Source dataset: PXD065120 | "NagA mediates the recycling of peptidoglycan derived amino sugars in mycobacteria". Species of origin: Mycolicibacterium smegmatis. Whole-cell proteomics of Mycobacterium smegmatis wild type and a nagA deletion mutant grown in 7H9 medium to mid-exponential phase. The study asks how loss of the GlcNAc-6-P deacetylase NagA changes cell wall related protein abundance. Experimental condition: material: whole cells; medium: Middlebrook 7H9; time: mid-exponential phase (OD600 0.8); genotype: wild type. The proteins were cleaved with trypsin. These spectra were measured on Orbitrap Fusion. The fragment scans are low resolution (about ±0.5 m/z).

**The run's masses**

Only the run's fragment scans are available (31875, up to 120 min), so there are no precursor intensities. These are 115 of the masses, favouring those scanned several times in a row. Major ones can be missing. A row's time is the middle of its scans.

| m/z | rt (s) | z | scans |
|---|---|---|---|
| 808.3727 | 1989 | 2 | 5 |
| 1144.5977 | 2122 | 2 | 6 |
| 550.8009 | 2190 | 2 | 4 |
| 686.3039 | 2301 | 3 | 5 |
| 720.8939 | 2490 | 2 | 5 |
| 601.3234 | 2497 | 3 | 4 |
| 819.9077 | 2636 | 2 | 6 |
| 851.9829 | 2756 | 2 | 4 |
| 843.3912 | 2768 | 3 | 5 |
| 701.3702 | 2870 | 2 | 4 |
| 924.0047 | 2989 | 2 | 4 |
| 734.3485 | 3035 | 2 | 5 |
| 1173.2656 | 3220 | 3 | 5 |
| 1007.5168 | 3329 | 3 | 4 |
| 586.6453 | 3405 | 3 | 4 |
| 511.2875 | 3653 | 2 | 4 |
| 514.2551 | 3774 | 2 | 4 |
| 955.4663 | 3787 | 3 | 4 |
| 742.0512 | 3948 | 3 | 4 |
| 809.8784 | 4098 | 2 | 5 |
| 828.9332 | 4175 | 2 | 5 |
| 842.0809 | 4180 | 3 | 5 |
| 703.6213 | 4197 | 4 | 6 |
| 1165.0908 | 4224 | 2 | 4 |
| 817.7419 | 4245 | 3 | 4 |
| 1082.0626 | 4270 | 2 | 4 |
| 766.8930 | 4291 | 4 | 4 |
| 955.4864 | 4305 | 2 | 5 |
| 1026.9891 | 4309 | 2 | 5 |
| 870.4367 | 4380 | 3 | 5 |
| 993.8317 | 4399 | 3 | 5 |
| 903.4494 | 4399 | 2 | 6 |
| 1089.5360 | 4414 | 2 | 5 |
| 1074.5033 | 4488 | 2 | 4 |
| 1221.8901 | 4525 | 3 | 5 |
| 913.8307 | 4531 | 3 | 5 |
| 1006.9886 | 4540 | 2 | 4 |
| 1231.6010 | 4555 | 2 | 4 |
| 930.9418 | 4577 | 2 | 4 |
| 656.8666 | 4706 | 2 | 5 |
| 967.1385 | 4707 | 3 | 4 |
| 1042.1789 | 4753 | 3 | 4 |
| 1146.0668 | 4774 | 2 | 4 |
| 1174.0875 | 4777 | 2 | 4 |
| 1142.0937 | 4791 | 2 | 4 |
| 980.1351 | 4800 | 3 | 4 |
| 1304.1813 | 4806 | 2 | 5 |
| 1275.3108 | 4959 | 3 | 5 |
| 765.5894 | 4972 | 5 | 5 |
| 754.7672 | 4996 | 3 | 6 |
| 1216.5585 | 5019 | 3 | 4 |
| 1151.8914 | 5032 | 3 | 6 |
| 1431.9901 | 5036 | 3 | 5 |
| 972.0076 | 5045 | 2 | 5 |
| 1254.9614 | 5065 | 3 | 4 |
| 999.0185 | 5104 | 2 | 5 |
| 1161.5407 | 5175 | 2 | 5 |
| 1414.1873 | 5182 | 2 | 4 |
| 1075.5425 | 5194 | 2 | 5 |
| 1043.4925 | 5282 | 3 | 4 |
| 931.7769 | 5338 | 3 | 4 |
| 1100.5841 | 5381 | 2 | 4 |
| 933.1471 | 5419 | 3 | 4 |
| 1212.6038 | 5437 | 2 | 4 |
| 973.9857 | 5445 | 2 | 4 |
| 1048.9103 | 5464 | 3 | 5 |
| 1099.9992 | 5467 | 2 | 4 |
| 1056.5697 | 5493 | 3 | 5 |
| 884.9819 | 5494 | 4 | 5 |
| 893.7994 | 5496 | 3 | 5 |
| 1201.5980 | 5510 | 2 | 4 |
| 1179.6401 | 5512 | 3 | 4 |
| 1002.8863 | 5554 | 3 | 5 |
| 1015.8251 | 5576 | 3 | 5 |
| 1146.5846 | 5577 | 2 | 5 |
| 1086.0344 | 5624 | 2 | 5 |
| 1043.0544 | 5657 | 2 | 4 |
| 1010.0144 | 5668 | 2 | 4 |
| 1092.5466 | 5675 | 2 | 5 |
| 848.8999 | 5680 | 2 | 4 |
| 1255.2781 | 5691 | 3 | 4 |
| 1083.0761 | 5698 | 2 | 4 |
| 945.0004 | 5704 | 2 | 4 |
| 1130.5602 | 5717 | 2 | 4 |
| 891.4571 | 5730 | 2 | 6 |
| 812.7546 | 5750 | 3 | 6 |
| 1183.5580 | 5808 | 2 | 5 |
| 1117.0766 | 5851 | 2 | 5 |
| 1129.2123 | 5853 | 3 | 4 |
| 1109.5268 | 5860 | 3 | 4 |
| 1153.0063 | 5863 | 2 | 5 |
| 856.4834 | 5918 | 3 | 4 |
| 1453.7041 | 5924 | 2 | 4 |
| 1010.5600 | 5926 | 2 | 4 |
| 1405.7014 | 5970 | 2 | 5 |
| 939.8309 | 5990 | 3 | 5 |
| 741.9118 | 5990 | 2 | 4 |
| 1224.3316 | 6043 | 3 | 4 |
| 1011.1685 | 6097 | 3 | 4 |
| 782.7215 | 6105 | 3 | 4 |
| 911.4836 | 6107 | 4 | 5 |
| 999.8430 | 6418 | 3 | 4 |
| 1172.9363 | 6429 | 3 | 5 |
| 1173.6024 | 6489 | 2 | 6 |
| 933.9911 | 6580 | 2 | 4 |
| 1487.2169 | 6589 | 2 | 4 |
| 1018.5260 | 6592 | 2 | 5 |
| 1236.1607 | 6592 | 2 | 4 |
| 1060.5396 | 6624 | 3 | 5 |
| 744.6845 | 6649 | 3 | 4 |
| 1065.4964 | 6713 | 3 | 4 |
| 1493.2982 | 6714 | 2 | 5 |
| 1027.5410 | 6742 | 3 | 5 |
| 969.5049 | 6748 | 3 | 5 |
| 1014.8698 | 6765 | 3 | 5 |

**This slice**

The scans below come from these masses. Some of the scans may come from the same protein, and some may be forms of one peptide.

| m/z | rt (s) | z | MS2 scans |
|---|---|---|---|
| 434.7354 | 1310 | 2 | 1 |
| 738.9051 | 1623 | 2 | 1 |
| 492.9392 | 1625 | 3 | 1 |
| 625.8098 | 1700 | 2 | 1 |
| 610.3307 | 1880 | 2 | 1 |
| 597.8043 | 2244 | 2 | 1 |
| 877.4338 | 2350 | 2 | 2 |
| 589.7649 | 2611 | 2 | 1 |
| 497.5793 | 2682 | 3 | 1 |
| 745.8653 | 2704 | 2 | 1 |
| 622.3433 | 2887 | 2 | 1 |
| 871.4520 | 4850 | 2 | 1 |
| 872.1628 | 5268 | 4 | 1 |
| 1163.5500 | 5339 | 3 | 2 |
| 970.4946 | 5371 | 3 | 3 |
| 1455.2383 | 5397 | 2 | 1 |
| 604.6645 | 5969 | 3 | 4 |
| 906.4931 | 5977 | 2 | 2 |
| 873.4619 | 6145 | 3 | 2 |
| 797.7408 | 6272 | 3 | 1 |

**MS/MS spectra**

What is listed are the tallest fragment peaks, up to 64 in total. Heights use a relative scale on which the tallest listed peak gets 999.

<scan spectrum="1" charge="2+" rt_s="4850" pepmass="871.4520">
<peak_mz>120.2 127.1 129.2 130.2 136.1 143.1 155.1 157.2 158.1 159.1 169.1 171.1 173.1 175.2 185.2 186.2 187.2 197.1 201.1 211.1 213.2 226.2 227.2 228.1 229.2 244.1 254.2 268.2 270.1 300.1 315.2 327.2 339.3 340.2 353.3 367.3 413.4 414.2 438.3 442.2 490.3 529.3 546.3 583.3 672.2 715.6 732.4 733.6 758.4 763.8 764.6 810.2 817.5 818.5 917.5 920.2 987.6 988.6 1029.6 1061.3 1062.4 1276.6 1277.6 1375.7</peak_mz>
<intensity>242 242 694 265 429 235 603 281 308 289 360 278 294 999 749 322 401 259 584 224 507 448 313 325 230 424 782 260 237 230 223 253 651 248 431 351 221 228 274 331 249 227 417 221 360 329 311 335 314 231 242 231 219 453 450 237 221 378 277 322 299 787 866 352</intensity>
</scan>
Proposed peptide: GPVLVGSATEVADELER, probability 0.99
Assigned peaks:
127.1	a_2+
155.1	b_2+
157.2	y_1-H2O+
175.2	y_1+
226.2	a_3+
254.2	b_3+
339.3	a_4+
367.3	b_4+
438.3	a_5+
529.3	y_4-NH3+
546.3	y_4+
732.4	y_6+
1276.6	y_12+
1375.7	y_13+

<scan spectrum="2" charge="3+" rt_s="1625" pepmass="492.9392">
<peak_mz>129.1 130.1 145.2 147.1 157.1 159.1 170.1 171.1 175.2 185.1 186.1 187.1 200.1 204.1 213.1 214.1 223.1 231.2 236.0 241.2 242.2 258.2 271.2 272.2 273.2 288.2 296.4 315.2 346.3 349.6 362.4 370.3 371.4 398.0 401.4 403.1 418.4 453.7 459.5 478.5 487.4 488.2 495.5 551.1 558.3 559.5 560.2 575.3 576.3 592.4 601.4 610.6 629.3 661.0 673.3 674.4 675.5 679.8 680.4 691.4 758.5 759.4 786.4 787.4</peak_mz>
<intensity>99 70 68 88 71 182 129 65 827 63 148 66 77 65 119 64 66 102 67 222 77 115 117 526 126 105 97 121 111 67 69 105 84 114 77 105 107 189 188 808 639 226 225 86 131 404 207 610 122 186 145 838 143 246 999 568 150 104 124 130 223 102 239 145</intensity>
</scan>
Proposed peptide: TRTEANIVNFRR, probability 0.99
Assigned peaks:
157.1	y_1-H2O+
175.2	y_1+
241.2	b_2-NH3+
258.2	b_2+
346.3	y_5++
403.1	y_6++
478.5	y_3+
495.5	y_8++
559.5	b_5+
592.4	y_4+
610.6	y_10++
673.3	b_6+
674.4	b_6+ isotope
691.4	y_5+
786.4	b_7+
787.4	b_7+ isotope

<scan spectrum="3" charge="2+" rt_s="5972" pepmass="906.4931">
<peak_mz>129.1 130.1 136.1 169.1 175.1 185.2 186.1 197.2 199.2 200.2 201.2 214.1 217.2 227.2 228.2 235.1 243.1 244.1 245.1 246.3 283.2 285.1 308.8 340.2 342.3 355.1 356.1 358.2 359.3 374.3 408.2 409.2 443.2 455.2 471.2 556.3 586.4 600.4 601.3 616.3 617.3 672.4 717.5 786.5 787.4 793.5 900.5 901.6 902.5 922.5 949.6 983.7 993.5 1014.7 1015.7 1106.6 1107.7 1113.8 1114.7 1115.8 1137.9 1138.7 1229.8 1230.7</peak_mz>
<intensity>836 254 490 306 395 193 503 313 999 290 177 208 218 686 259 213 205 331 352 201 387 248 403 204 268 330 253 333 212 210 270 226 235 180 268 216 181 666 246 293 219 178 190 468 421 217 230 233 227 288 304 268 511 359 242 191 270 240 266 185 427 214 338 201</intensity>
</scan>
Proposed peptide: LLEDLDVLDWPEKVK, probability 0.99
Assigned peaks:
129.1	y_1-H2O+
199.2	a_2+
227.2	b_2+
374.3	y_3+
443.2	a_4+
471.2	b_4+
556.3	a_5+
600.4	y_5+
601.3	y_5+ isotope
786.5	y_6+
793.5	y_13++
901.6	y_7+
1014.7	y_8+
1015.7	y_8+ isotope
1113.8	y_9+

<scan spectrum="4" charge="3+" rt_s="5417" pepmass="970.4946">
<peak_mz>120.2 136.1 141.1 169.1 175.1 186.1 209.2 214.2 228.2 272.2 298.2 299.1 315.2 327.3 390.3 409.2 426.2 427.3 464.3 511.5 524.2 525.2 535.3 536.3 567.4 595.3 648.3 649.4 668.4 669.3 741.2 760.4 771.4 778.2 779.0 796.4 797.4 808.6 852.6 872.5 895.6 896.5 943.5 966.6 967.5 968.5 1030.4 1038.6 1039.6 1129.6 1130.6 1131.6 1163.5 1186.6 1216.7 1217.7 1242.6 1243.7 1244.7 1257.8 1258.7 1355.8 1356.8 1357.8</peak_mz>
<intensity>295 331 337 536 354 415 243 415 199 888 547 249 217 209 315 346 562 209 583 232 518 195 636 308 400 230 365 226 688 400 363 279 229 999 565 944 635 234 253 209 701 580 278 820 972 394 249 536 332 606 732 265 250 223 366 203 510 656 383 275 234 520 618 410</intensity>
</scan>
Proposed peptide: NVLHALGFDAFGLPAEQYAVQTGTHPR, probability 0.99
Assigned peaks:
120.2	immonium F
136.1	immonium Y
175.1	y_1+
186.1	a_2+
214.2	b_2+
272.2	y_2+
327.3	b_3+
409.2	y_3+
464.3	b_4+
535.3	b_5+
567.4	y_5+
648.3	b_6+ or y_18+++
668.4	y_6+
778.2	y_14++
796.4	y_7+
852.6	b_8+
895.6	y_8+
966.6	y_9+
967.5	b_9+
968.5	b_9+ isotope
1038.6	b_10+
1039.6	b_10+ isotope
1129.6	y_10+
1163.5	b_22-H2O++ or b_22-NH3++
1242.6	b_12+
1257.8	y_11+
1258.7	y_11+ isotope
1355.8	b_13+

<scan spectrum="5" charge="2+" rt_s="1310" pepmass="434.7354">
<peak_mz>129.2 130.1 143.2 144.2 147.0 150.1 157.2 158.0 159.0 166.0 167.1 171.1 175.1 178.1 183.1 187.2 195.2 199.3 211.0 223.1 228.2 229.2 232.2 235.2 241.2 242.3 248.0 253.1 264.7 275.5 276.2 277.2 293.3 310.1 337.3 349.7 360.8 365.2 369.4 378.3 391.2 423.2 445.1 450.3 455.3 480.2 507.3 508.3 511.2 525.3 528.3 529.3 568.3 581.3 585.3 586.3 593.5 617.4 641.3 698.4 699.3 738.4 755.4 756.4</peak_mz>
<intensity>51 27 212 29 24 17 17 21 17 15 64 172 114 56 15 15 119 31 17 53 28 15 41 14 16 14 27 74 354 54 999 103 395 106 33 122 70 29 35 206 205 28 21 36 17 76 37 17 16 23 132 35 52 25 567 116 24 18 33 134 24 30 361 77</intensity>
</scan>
Proposed peptide: LGLGHDTR, probability 0.99
Assigned peaks:
143.2	a_2+
158.0	y_1-NH3+
171.1	b_2+
175.1	y_1+
264.7	y_4++
276.2	y_2+
293.3	y_5++
349.7	y_6++
378.3	y_7++
391.2	y_3+
450.3	a_5+
528.3	y_4+
529.3	y_4+ isotope
568.3	y_5-NH3+
585.3	y_5+
586.3	y_5+ isotope
593.5	b_6+
698.4	y_6+
699.3	y_6+ isotope
738.4	y_7-NH3+
755.4	y_7+
756.4	y_7+ isotope

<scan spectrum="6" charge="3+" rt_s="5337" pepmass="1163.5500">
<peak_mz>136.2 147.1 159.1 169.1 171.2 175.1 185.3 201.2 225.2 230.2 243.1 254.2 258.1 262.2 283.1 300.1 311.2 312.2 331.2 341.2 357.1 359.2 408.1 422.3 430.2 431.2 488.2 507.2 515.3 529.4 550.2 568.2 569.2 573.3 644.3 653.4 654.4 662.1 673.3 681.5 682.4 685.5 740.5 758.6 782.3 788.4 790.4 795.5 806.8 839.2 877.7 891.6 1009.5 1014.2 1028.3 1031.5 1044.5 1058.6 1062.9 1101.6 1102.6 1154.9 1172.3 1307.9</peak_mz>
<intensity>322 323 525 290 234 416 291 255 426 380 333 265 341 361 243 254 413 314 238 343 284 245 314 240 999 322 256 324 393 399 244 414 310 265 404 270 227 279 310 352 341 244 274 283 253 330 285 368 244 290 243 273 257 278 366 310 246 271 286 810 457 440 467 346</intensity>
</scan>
Proposed peptide: AWQETWSDRGTFNVANPVGSLAPTDGSDVPADK, probability 0.90
Assigned peaks:
147.1	y_1+
159.1	immonium W
230.2	a_2+
258.1	b_2+
262.2	y_2+
430.2	y_4+
431.2	y_4+ isotope
515.3	b_4+
529.4	y_5+
644.3	y_6+
788.4	y_8+
790.4	b_13++
1101.6	y_11+

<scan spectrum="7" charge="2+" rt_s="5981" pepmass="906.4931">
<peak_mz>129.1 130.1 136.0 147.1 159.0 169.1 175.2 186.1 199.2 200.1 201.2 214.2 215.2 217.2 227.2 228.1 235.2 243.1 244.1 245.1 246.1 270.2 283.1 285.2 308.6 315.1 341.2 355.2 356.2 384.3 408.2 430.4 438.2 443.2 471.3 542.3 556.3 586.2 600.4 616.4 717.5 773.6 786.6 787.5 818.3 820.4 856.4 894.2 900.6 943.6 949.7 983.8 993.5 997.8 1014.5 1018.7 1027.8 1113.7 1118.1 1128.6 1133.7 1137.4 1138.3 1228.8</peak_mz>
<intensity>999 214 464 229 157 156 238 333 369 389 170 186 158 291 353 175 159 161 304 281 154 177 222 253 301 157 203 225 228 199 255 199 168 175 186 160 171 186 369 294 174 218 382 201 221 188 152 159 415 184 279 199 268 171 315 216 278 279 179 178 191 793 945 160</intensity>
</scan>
The same precursor as scan 3 and at about the same time. Shared peaks include that scan's b_2+, b_4+, y_5+, y_6+, y_8+ and y_9+.
Proposed peptide: LLEDLDVLDWPEKVK, probability 0.99
Assigned peaks:
129.1	y_1-H2O+
147.1	y_1+
159.0	immonium W
199.2	a_2+
227.2	b_2+
356.2	b_3+
443.2	a_4+
471.3	b_4+
556.3	a_5+
600.4	y_5+
786.6	y_6+
787.5	y_6+ isotope
1014.5	y_8+
1113.7	y_9+
1228.8	y_10+

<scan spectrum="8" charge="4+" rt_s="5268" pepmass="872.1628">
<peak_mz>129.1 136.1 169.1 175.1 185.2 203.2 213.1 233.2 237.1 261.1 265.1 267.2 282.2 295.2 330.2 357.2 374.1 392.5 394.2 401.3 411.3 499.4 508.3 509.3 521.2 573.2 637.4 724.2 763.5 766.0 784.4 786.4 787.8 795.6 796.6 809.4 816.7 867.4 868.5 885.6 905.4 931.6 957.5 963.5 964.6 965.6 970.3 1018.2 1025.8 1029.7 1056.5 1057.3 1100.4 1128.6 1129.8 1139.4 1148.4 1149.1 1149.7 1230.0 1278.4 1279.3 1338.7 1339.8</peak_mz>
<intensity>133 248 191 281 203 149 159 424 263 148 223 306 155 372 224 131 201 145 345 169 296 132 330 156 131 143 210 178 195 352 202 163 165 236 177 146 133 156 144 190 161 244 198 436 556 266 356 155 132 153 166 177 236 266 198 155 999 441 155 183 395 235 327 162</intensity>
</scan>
Proposed peptide: M(+15.99)FVQDM(+15.99)FPYPSGDGLHVGHPLGYIATDVYAR, probability 0.99
Assigned peaks:
136.1	immonium Y
175.1	y_1+
267.2	a_2+
295.2	b_2+
394.2	b_3+
508.3	y_4+
637.4	b_5+
766.0	y_22+++
784.4	b_6+
795.6	y_7+
816.7	y_15++
931.6	b_7+
970.3	y_18++
1056.5	y_20++
1128.6	y_10+
1129.8	y_10+ isotope
1148.4	y_22++
1230.0	y_23++
1278.4	y_24++
1338.7	y_12+
1339.8	y_12+ isotope

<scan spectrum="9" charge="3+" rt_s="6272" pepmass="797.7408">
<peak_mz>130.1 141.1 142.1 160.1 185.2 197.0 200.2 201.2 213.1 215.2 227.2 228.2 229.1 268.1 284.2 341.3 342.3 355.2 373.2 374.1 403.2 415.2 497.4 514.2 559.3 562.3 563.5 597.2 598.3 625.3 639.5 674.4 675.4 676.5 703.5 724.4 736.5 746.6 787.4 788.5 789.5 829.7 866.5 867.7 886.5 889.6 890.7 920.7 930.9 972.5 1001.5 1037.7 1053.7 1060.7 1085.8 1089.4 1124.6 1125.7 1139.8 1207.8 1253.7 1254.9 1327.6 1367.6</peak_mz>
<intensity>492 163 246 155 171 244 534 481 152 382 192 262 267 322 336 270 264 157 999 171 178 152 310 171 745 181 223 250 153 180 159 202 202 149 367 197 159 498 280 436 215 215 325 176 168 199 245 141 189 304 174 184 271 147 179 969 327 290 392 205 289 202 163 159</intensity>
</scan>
Proposed peptide: ITAYSDRLLEDLDVLDWPEK, probability 0.99
Assigned peaks:
197.0	b_2-H2O+
215.2	b_2+
268.1	b_3-H2O+
355.2	y_3-H2O+
373.2	y_3+
374.1	y_3+ isotope
559.3	y_4+
639.5	b_11++
674.4	y_5+
736.5	y_12++
787.4	y_6+
886.5	y_7+
920.7	b_8+
972.5	y_16++
1001.5	y_8+
1053.7	y_17++
1089.4	y_18++
1139.8	y_19++

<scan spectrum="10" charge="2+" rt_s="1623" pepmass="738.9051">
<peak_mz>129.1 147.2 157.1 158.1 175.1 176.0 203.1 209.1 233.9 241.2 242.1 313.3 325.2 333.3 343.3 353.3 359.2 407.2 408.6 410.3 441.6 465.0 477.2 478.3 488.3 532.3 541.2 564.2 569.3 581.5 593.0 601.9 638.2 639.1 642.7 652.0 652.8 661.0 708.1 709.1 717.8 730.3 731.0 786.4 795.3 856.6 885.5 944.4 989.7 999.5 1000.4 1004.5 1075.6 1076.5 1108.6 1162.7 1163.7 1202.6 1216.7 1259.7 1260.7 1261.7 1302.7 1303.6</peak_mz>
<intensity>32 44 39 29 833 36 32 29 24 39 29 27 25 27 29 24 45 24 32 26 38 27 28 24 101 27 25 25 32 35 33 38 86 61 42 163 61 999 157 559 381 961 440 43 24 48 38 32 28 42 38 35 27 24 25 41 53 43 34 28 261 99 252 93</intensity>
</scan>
Same neutral mass as scan 2, at another charge and at about the same time. Recurring here: scan 2's b_7+, y_1+ and y_3+.
Proposed peptide: TRTEANIVNFRR, probability 0.99
Assigned peaks:
157.1	y_1-H2O+
175.1	y_1+
241.2	b_2-NH3+
313.3	y_2-H2O+
359.2	b_3+
478.3	y_3+
488.3	b_4+
541.2	b_5-H2O+
652.0	b_11++
786.4	b_7+
885.5	b_8+
999.5	b_9+
1202.6	y_10-NH3+
1302.7	b_11+
1303.6	b_11+ isotope

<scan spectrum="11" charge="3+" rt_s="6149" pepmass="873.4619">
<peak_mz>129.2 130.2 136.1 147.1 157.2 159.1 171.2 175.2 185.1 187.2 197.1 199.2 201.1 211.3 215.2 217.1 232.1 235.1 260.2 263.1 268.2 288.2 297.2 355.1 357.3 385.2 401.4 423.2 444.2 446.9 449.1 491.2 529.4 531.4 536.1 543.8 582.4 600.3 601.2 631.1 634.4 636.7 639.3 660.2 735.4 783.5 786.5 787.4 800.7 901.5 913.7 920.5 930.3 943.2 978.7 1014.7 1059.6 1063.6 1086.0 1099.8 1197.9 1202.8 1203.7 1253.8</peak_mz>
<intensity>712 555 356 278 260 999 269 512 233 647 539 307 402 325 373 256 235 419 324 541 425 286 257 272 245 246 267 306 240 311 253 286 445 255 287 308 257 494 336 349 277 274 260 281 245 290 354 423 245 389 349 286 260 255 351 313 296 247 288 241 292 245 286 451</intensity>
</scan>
Against scan 9, the neutral mass is about 227.16 Da heavier. The peaks in common include scan 9's b_2+, b_8+ and b_11++. Shifted by that mass, divided by the ion's charge: that scan's y_3+ to 600.3 (y_5+ here), y_4+ to 786.5 (y_6+ here), y_5+ to 901.5 (y_7+ here), y_6+ to 1014.7 (y_8+ here), y_16++ to 1086.0 (y_18++ here).
Proposed peptide: ITAYSDRLLEDLDVLDWPEKVK, probability 0.99
Assigned peaks:
129.2	y_1-H2O+
136.1	immonium Y
147.1	y_1+
159.1	immonium W
187.2	a_2+
197.1	b_2-H2O+
215.2	b_2+
268.2	b_3-H2O+
357.3	y_3-NH3+
529.4	y_13+++
600.3	y_5+
639.3	b_11++
786.5	y_6+
901.5	y_7+
920.5	b_8+
1014.7	y_8+
1086.0	y_18++
1202.8	y_20++

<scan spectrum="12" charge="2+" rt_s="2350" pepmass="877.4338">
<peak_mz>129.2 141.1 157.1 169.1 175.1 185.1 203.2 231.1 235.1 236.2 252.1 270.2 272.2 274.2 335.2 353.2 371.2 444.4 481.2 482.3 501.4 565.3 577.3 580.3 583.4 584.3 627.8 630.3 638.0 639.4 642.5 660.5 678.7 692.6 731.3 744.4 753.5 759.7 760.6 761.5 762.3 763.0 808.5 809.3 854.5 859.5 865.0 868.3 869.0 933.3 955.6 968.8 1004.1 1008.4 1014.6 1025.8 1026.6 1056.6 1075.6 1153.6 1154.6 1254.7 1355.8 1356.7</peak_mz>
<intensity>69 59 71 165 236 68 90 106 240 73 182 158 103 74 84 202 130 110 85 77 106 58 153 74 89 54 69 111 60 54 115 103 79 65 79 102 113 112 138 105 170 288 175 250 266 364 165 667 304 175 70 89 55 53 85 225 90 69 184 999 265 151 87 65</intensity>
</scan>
Proposed peptide: TEPATTPTTPDEQIPR, probability 0.99
Assigned peaks:
175.1	y_1+
203.2	a_2+
231.1	b_2+
272.2	y_2+
371.2	a_4+
577.3	y_10++
583.4	b_6-H2O+
627.8	y_11++
642.5	y_5+
678.7	y_12++
753.5	y_14-H2O++
854.5	y_7+
868.3	p-H2O++
955.6	y_8+
1056.6	y_9+
1153.6	y_10+
1154.6	y_10+ isotope
1254.7	y_11+
1355.8	y_12+
1356.7	y_12+ isotope

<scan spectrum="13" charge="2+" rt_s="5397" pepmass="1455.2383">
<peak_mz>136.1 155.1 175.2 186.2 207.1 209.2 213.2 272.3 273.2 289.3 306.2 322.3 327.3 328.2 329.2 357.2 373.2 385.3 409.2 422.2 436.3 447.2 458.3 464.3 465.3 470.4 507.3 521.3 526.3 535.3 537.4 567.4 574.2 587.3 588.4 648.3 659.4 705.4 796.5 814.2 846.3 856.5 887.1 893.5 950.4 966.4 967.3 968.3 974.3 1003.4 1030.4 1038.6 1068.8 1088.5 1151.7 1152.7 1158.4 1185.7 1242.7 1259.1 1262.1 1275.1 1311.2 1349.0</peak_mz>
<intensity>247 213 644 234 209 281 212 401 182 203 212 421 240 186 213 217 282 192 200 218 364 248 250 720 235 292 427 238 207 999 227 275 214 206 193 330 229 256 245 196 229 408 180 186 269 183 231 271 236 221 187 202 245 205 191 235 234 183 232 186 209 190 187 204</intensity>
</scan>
Same neutral mass as scan 4, in a different charge state and at about the same time. Recurring here: scan 4's b_5+, b_10+, b_12+, y_1+, y_2+, y_3+, y_5+ and y_7+.
Proposed peptide: NVLHALGFDAFGLPAEQYAVQTGTHPR, probability 0.99
Assigned peaks:
136.1	immonium Y
175.2	y_1+
186.2	a_2+
272.3	y_2+
327.3	b_3+
409.2	y_3+
436.3	a_4+
447.2	b_4-NH3+
464.3	b_4+
465.3	b_4+ isotope
507.3	a_5+
535.3	b_5+
567.4	y_5+
648.3	b_6+
705.4	b_7+
796.5	y_7+
950.4	b_9-NH3+
1038.6	b_10+
1185.7	b_11+
1242.7	b_12+
1349.0	y_25++

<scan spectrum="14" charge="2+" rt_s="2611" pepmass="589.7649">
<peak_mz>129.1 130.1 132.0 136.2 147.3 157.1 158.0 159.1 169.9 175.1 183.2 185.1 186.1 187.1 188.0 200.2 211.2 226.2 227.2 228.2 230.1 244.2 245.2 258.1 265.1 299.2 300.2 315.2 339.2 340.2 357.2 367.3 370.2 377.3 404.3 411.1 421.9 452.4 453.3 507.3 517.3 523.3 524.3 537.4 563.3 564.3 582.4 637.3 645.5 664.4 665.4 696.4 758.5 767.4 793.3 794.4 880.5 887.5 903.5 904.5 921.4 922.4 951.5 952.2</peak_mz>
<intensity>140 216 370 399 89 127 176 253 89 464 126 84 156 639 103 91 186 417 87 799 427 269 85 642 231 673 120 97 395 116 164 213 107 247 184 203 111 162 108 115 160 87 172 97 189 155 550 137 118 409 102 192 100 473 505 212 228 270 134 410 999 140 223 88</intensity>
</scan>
Proposed peptide: AWQETWSDR, probability 0.99
Assigned peaks:
157.1	y_1-H2O+
159.1	immonium W
175.1	y_1+
230.1	a_2+
258.1	b_2+
377.3	y_3+
563.3	y_4+
664.4	y_5+
665.4	y_5+ isotope
793.3	y_6+
794.4	y_6+ isotope
921.4	y_7+
922.4	y_7+ isotope

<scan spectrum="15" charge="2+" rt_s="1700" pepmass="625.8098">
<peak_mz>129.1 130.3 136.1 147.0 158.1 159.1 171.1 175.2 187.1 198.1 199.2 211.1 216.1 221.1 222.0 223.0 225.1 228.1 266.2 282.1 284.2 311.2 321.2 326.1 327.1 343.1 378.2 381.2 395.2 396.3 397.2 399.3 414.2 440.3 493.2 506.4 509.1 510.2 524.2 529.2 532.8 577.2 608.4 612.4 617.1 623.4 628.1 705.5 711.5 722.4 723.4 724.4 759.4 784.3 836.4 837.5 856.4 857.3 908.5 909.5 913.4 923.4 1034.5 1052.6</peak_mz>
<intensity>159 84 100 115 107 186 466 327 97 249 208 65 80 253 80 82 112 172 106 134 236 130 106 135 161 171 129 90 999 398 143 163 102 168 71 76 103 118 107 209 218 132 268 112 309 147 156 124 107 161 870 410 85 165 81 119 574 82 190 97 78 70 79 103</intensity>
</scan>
Proposed peptide: GERADVIDGYR, probability 0.99
Assigned peaks:
136.1	immonium Y
158.1	y_1-NH3+
159.1	a_2+
175.2	y_1+
187.1	b_2+
326.1	b_3-NH3+
343.1	b_3+
378.2	y_3-NH3+
395.2	y_3+
414.2	b_4+
493.2	y_4-NH3+
510.2	y_4+
529.2	b_5+
532.8	y_9++
617.1	p-H2O++
623.4	y_5+
722.4	y_6+
723.4	b_7-H2O+
724.4	b_7-H2O+ isotope
837.5	y_7+
856.4	b_8+
857.3	b_8+ isotope
908.5	y_8+
909.5	y_8+ isotope
913.4	b_9+

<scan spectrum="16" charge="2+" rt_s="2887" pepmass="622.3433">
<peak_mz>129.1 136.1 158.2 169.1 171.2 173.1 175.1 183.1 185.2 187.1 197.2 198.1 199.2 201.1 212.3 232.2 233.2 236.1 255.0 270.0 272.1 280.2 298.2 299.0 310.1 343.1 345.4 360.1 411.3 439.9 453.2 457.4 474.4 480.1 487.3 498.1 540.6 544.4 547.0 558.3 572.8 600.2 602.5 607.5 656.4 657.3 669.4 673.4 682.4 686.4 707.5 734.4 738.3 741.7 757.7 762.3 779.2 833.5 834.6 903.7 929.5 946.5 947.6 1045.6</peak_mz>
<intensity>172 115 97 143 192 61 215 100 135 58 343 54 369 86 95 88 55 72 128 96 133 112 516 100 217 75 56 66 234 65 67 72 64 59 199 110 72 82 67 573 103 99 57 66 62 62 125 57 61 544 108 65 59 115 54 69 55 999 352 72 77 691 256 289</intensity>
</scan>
Proposed peptide: TPVLFQAGASPR, probability 0.99
Assigned peaks:
171.2	a_2+
175.1	y_1+
199.2	b_2+
272.1	y_2+
280.2	b_3-H2O+
298.2	b_3+
411.3	b_4+
487.3	y_5+
558.3	y_6+
669.4	b_6-NH3+ or y_7-NH3+
686.4	y_7+
833.5	y_8+
834.6	y_8+ isotope
929.5	y_9-NH3+
946.5	y_9+
947.6	y_9+ isotope
1045.6	y_10+

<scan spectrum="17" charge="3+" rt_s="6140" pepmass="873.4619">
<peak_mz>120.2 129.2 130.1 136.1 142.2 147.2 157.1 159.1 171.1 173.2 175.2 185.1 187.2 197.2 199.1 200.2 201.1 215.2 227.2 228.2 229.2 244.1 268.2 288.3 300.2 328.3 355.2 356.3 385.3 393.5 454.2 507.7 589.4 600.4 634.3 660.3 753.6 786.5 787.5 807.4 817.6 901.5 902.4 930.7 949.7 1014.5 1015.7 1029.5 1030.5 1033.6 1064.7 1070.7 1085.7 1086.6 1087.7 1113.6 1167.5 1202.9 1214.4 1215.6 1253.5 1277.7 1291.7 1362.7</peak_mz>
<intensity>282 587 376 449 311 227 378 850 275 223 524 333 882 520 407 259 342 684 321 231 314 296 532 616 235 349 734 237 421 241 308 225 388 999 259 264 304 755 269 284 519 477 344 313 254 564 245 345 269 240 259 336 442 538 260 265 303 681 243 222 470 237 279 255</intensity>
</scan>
Same precursor as scan 11 and at about the same time. Shared peaks include scan 11's b_2+, y_1+, y_5+, y_6+, y_7+, y_8+, y_18++ and y_20++.
Proposed peptide: ITAYSDRLLEDLDVLDWPEKVK, probability 0.99
Assigned peaks:
129.2	y_1-H2O+
136.1	immonium Y
147.2	y_1+
159.1	immonium W
187.2	a_2+
197.2	b_2-H2O+
215.2	b_2+
268.2	b_3-H2O+
507.7	y_8++
600.4	y_5+
634.3	b_6-NH3+
753.6	b_13++
786.5	y_6+
787.5	y_6+ isotope
807.4	b_7+
901.5	y_7+
902.4	y_7+ isotope
1014.5	y_8+
1015.7	y_8+ isotope
1033.6	b_9+
1085.7	y_18++
1113.6	y_9+
1167.5	y_19++
1202.9	y_20++
1253.5	y_21++
1277.7	b_11+

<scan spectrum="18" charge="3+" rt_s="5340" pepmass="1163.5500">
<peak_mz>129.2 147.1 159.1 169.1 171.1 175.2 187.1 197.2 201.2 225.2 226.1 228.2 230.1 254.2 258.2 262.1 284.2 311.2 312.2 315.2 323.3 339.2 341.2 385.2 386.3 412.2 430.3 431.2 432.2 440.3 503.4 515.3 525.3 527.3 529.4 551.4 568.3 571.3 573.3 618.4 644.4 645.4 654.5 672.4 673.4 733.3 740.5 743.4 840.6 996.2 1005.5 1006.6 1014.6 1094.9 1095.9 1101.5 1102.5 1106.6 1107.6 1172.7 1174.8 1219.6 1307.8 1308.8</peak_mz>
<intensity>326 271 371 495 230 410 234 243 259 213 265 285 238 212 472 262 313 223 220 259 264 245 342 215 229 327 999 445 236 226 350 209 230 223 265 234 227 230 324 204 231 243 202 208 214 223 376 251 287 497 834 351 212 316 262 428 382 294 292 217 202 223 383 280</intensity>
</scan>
Same precursor as scan 6 and at about the same time. The peaks in common include scan 6's b_2+, b_4+, y_1+, y_2+, y_4+, y_5+, y_6+ and y_11+.
Proposed peptide: AWQETWSDRGTFNVANPVGSLAPTDGSDVPADK, probability 0.90
Assigned peaks:
129.2	y_1-H2O+
147.1	y_1+
159.1	immonium W
230.1	a_2+
258.2	b_2+
262.1	y_2+
315.2	y_3-H2O+
386.3	b_3+
430.3	y_4+
515.3	b_4+
529.4	y_5+
551.4	y_11++
644.4	y_6+
733.3	b_12++
1101.5	y_11+
1172.7	y_12+

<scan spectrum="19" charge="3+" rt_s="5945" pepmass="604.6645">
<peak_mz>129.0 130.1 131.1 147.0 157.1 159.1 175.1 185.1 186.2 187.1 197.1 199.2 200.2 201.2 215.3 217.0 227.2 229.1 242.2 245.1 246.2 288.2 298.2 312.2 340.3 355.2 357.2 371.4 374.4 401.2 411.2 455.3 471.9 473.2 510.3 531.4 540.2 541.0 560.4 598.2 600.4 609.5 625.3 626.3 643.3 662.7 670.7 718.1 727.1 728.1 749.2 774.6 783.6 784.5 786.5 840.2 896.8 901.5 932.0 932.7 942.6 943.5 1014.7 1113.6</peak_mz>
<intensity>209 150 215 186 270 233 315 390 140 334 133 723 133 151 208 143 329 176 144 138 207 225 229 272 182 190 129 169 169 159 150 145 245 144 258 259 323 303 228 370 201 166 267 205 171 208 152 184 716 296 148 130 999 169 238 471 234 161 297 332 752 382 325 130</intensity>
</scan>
Same neutral mass as scan 3, in a different charge state and at about the same time. Recurring here: scan 3's b_2+, y_3+, y_5+, y_6+, y_7+, y_8+ and y_9+.
Proposed peptide: LLEDLDVLDWPEKVK, probability 0.99
Assigned peaks:
147.0	y_1+
159.1	immonium W
199.2	a_2+
227.2	b_2+
229.1	y_2-NH3+
246.2	y_2+
357.2	y_3-NH3+
374.4	y_3+
600.4	y_5+
786.5	y_6+
901.5	y_7+
1014.7	y_8+
1113.6	y_9+

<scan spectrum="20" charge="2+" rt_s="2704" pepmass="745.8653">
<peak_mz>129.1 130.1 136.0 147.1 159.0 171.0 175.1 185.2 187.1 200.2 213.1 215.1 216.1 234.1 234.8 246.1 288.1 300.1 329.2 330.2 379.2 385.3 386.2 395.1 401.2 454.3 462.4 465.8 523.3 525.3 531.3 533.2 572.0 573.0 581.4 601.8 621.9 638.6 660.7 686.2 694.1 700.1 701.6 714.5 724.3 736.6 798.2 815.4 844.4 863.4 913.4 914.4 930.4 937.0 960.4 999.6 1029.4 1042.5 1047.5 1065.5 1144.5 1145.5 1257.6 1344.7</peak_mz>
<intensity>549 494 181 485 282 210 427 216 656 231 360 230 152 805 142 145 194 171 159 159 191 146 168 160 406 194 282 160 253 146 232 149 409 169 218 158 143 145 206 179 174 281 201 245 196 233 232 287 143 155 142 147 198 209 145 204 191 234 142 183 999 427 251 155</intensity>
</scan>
Proposed peptide: TLDDGRNWADLSK, probability 0.99
Assigned peaks:
129.1	y_1-H2O+
147.1	y_1+
159.0	immonium W
187.1	a_2+
215.1	b_2+
234.1	y_2+
329.2	y_3-H2O+
330.2	b_3+
462.4	y_4+
533.2	y_5+
581.4	y_10++
815.4	y_7-H2O+
930.4	a_8+
1144.5	b_10+
1145.5	b_10+ isotope
1257.6	b_11+
1344.7	b_12+

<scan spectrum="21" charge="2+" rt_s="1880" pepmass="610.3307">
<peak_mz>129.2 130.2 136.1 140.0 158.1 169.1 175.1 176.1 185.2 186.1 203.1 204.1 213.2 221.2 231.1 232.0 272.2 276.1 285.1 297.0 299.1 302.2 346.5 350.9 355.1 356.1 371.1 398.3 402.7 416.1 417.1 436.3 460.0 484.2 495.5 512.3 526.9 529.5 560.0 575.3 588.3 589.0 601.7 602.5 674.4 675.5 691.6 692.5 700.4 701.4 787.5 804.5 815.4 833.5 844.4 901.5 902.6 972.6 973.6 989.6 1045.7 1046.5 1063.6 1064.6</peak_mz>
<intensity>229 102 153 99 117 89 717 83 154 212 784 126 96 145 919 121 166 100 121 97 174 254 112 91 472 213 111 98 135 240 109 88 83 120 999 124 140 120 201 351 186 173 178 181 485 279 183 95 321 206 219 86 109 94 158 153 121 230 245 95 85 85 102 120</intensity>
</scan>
Relative to scan 10, this peptide measures about 257.15 Da lighter. Recurring here: scan 10's y_1+. Shifted by that mass: scan 10's b_4+ to 231.1 (b_2+ here), b_7+ to 529.5 (b_5+ here), b_11+ to 1045.7 (b_9+ here).
Proposed peptide: TEANIVNFRR, probability 0.99
Assigned peaks:
158.1	y_1-NH3+
175.1	y_1+
203.1	a_2+
213.2	b_2-H2O+
231.1	b_2+
302.2	b_3+
346.5	y_5++
398.3	b_4-H2O+
416.1	b_4+
460.0	y_7++
495.5	y_8++
512.3	b_5-NH3+
529.5	b_5+
560.0	y_9++
575.3	y_4-NH3+
674.4	y_5-NH3+
675.5	y_5-NH3+ isotope
691.6	y_5+
692.5	y_5+ isotope
787.5	y_6-NH3+
804.5	y_6+
901.5	y_7-NH3+
972.6	y_8-NH3+
989.6	y_8+
1045.7	b_9+

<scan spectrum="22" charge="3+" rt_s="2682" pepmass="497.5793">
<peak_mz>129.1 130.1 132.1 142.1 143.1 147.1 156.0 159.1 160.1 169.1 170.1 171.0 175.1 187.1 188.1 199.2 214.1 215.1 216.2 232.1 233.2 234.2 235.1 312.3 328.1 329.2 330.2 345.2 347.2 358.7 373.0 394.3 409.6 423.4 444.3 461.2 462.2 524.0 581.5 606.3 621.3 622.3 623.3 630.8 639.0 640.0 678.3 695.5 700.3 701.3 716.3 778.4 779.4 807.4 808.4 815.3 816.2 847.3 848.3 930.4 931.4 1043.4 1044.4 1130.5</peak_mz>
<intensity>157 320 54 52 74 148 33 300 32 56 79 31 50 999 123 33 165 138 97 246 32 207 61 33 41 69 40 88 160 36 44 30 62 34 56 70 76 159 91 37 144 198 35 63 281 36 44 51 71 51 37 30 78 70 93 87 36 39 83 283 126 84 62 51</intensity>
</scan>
The same neutral mass as scan 20, at another charge and at about the same time. Shared peaks include that scan's y_1+, y_2+, y_4+ and y_10++.
Proposed peptide: TLDDGRNWADLSK, probability 0.99
Assigned peaks:
129.1	y_1-H2O+
130.1	y_1-NH3+
147.1	y_1+
159.1	immonium W
187.1	a_2+
232.1	y_4++
234.2	y_2+
329.2	y_3-H2O+
347.2	y_3+
444.3	y_4-H2O+
462.2	y_4+
524.0	y_9++
581.5	y_10++
639.0	y_11++
695.5	y_12++
815.3	y_7-H2O+
816.2	y_7-H2O+ isotope

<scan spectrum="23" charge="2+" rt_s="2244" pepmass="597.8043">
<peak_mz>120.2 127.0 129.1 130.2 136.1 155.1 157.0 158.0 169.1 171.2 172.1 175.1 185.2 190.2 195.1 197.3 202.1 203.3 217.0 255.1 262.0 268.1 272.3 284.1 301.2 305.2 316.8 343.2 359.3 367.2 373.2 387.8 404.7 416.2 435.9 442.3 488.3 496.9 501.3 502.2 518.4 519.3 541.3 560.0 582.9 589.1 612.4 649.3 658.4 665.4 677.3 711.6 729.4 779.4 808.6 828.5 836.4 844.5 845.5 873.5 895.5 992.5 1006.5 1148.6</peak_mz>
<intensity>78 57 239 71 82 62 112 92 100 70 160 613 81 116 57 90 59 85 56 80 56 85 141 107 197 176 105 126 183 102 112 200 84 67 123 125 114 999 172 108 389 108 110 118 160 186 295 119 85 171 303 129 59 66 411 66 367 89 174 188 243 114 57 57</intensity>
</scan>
Proposed peptide: SDRGNFPVFR, probability 0.99
Assigned peaks:
120.2	immonium F
175.1	a_2+ or y_1+
305.2	y_2-NH3+
359.3	b_3+
387.8	b_7++
416.2	b_4+
496.9	y_8++
518.4	y_4+
519.3	y_4+ isotope
589.1	p-H2O++
649.3	a_6+
665.4	y_5+
677.3	b_6+
779.4	y_6+
836.4	y_7+
845.5	a_8+
873.5	b_8+
992.5	y_8+

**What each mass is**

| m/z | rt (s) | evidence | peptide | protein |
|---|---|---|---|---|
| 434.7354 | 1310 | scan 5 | LGLGHDTR | leuS |
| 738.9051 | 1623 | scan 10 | TRTEANIVNFRR | leuS |
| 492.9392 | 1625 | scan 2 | TRTEANIVNFRR | leuS |
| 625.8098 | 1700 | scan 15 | GERADVIDGYR | leuS |
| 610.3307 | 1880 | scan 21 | TEANIVNFRR | leuS |
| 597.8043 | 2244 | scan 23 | SDRGNFPVFR | leuS |
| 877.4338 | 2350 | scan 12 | TEPATTPTTPDEQIPR | leuS |
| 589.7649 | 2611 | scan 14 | AWQETWSDR | leuS |
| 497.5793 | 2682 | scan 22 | TLDDGRNWADLSK | leuS |
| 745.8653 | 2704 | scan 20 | TLDDGRNWADLSK | leuS |
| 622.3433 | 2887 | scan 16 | TPVLFQAGASPR | Xenobiotic compound monooxygenase, DszA family (I7FA90) |
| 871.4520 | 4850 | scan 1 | GPVLVGSATEVADELER | Xenobiotic compound monooxygenase, DszA family (I7FA90) |
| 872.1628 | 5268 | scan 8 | M(+15.99)FVQDM(+15.99)FPYPSGDGLHVGHPLGYIATDVYAR | leuS |
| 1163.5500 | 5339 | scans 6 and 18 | AWQETWSDRGTFNVANPVGSLAPTDGSDVPADK | leuS |
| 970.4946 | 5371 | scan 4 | NVLHALGFDAFGLPAEQYAVQTGTHPR | leuS |
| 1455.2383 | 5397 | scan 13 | NVLHALGFDAFGLPAEQYAVQTGTHPR | leuS |
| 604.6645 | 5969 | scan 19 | LLEDLDVLDWPEKVK | leuS |
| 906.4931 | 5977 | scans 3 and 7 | LLEDLDVLDWPEKVK | leuS |
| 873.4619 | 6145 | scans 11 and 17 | ITAYSDRLLEDLDVLDWPEKVK | leuS |
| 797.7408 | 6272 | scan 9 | ITAYSDRLLEDLDVLDWPEK | leuS |

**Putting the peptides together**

- Scans 1 and 16: 2 peptides of Xenobiotic compound monooxygenase, DszA family (MSMEI_1999, I7FA90). These scans cover residues 220-231 and 365-381 of its 454 residues.
- Scans 2, 3, 4, 5, 6, 7, 8, 9, 10, 11, 12, 13, 14, 15, 17, 18, 19, 20, 21, 22 and 23: 14 peptides of Leucine--tRNA ligase (leuS, A0R7H5). These scans cover residues 2-17, 31-94, 102-140, 145-152, 201-224, 254-263 and 273-294 of its 953 residues.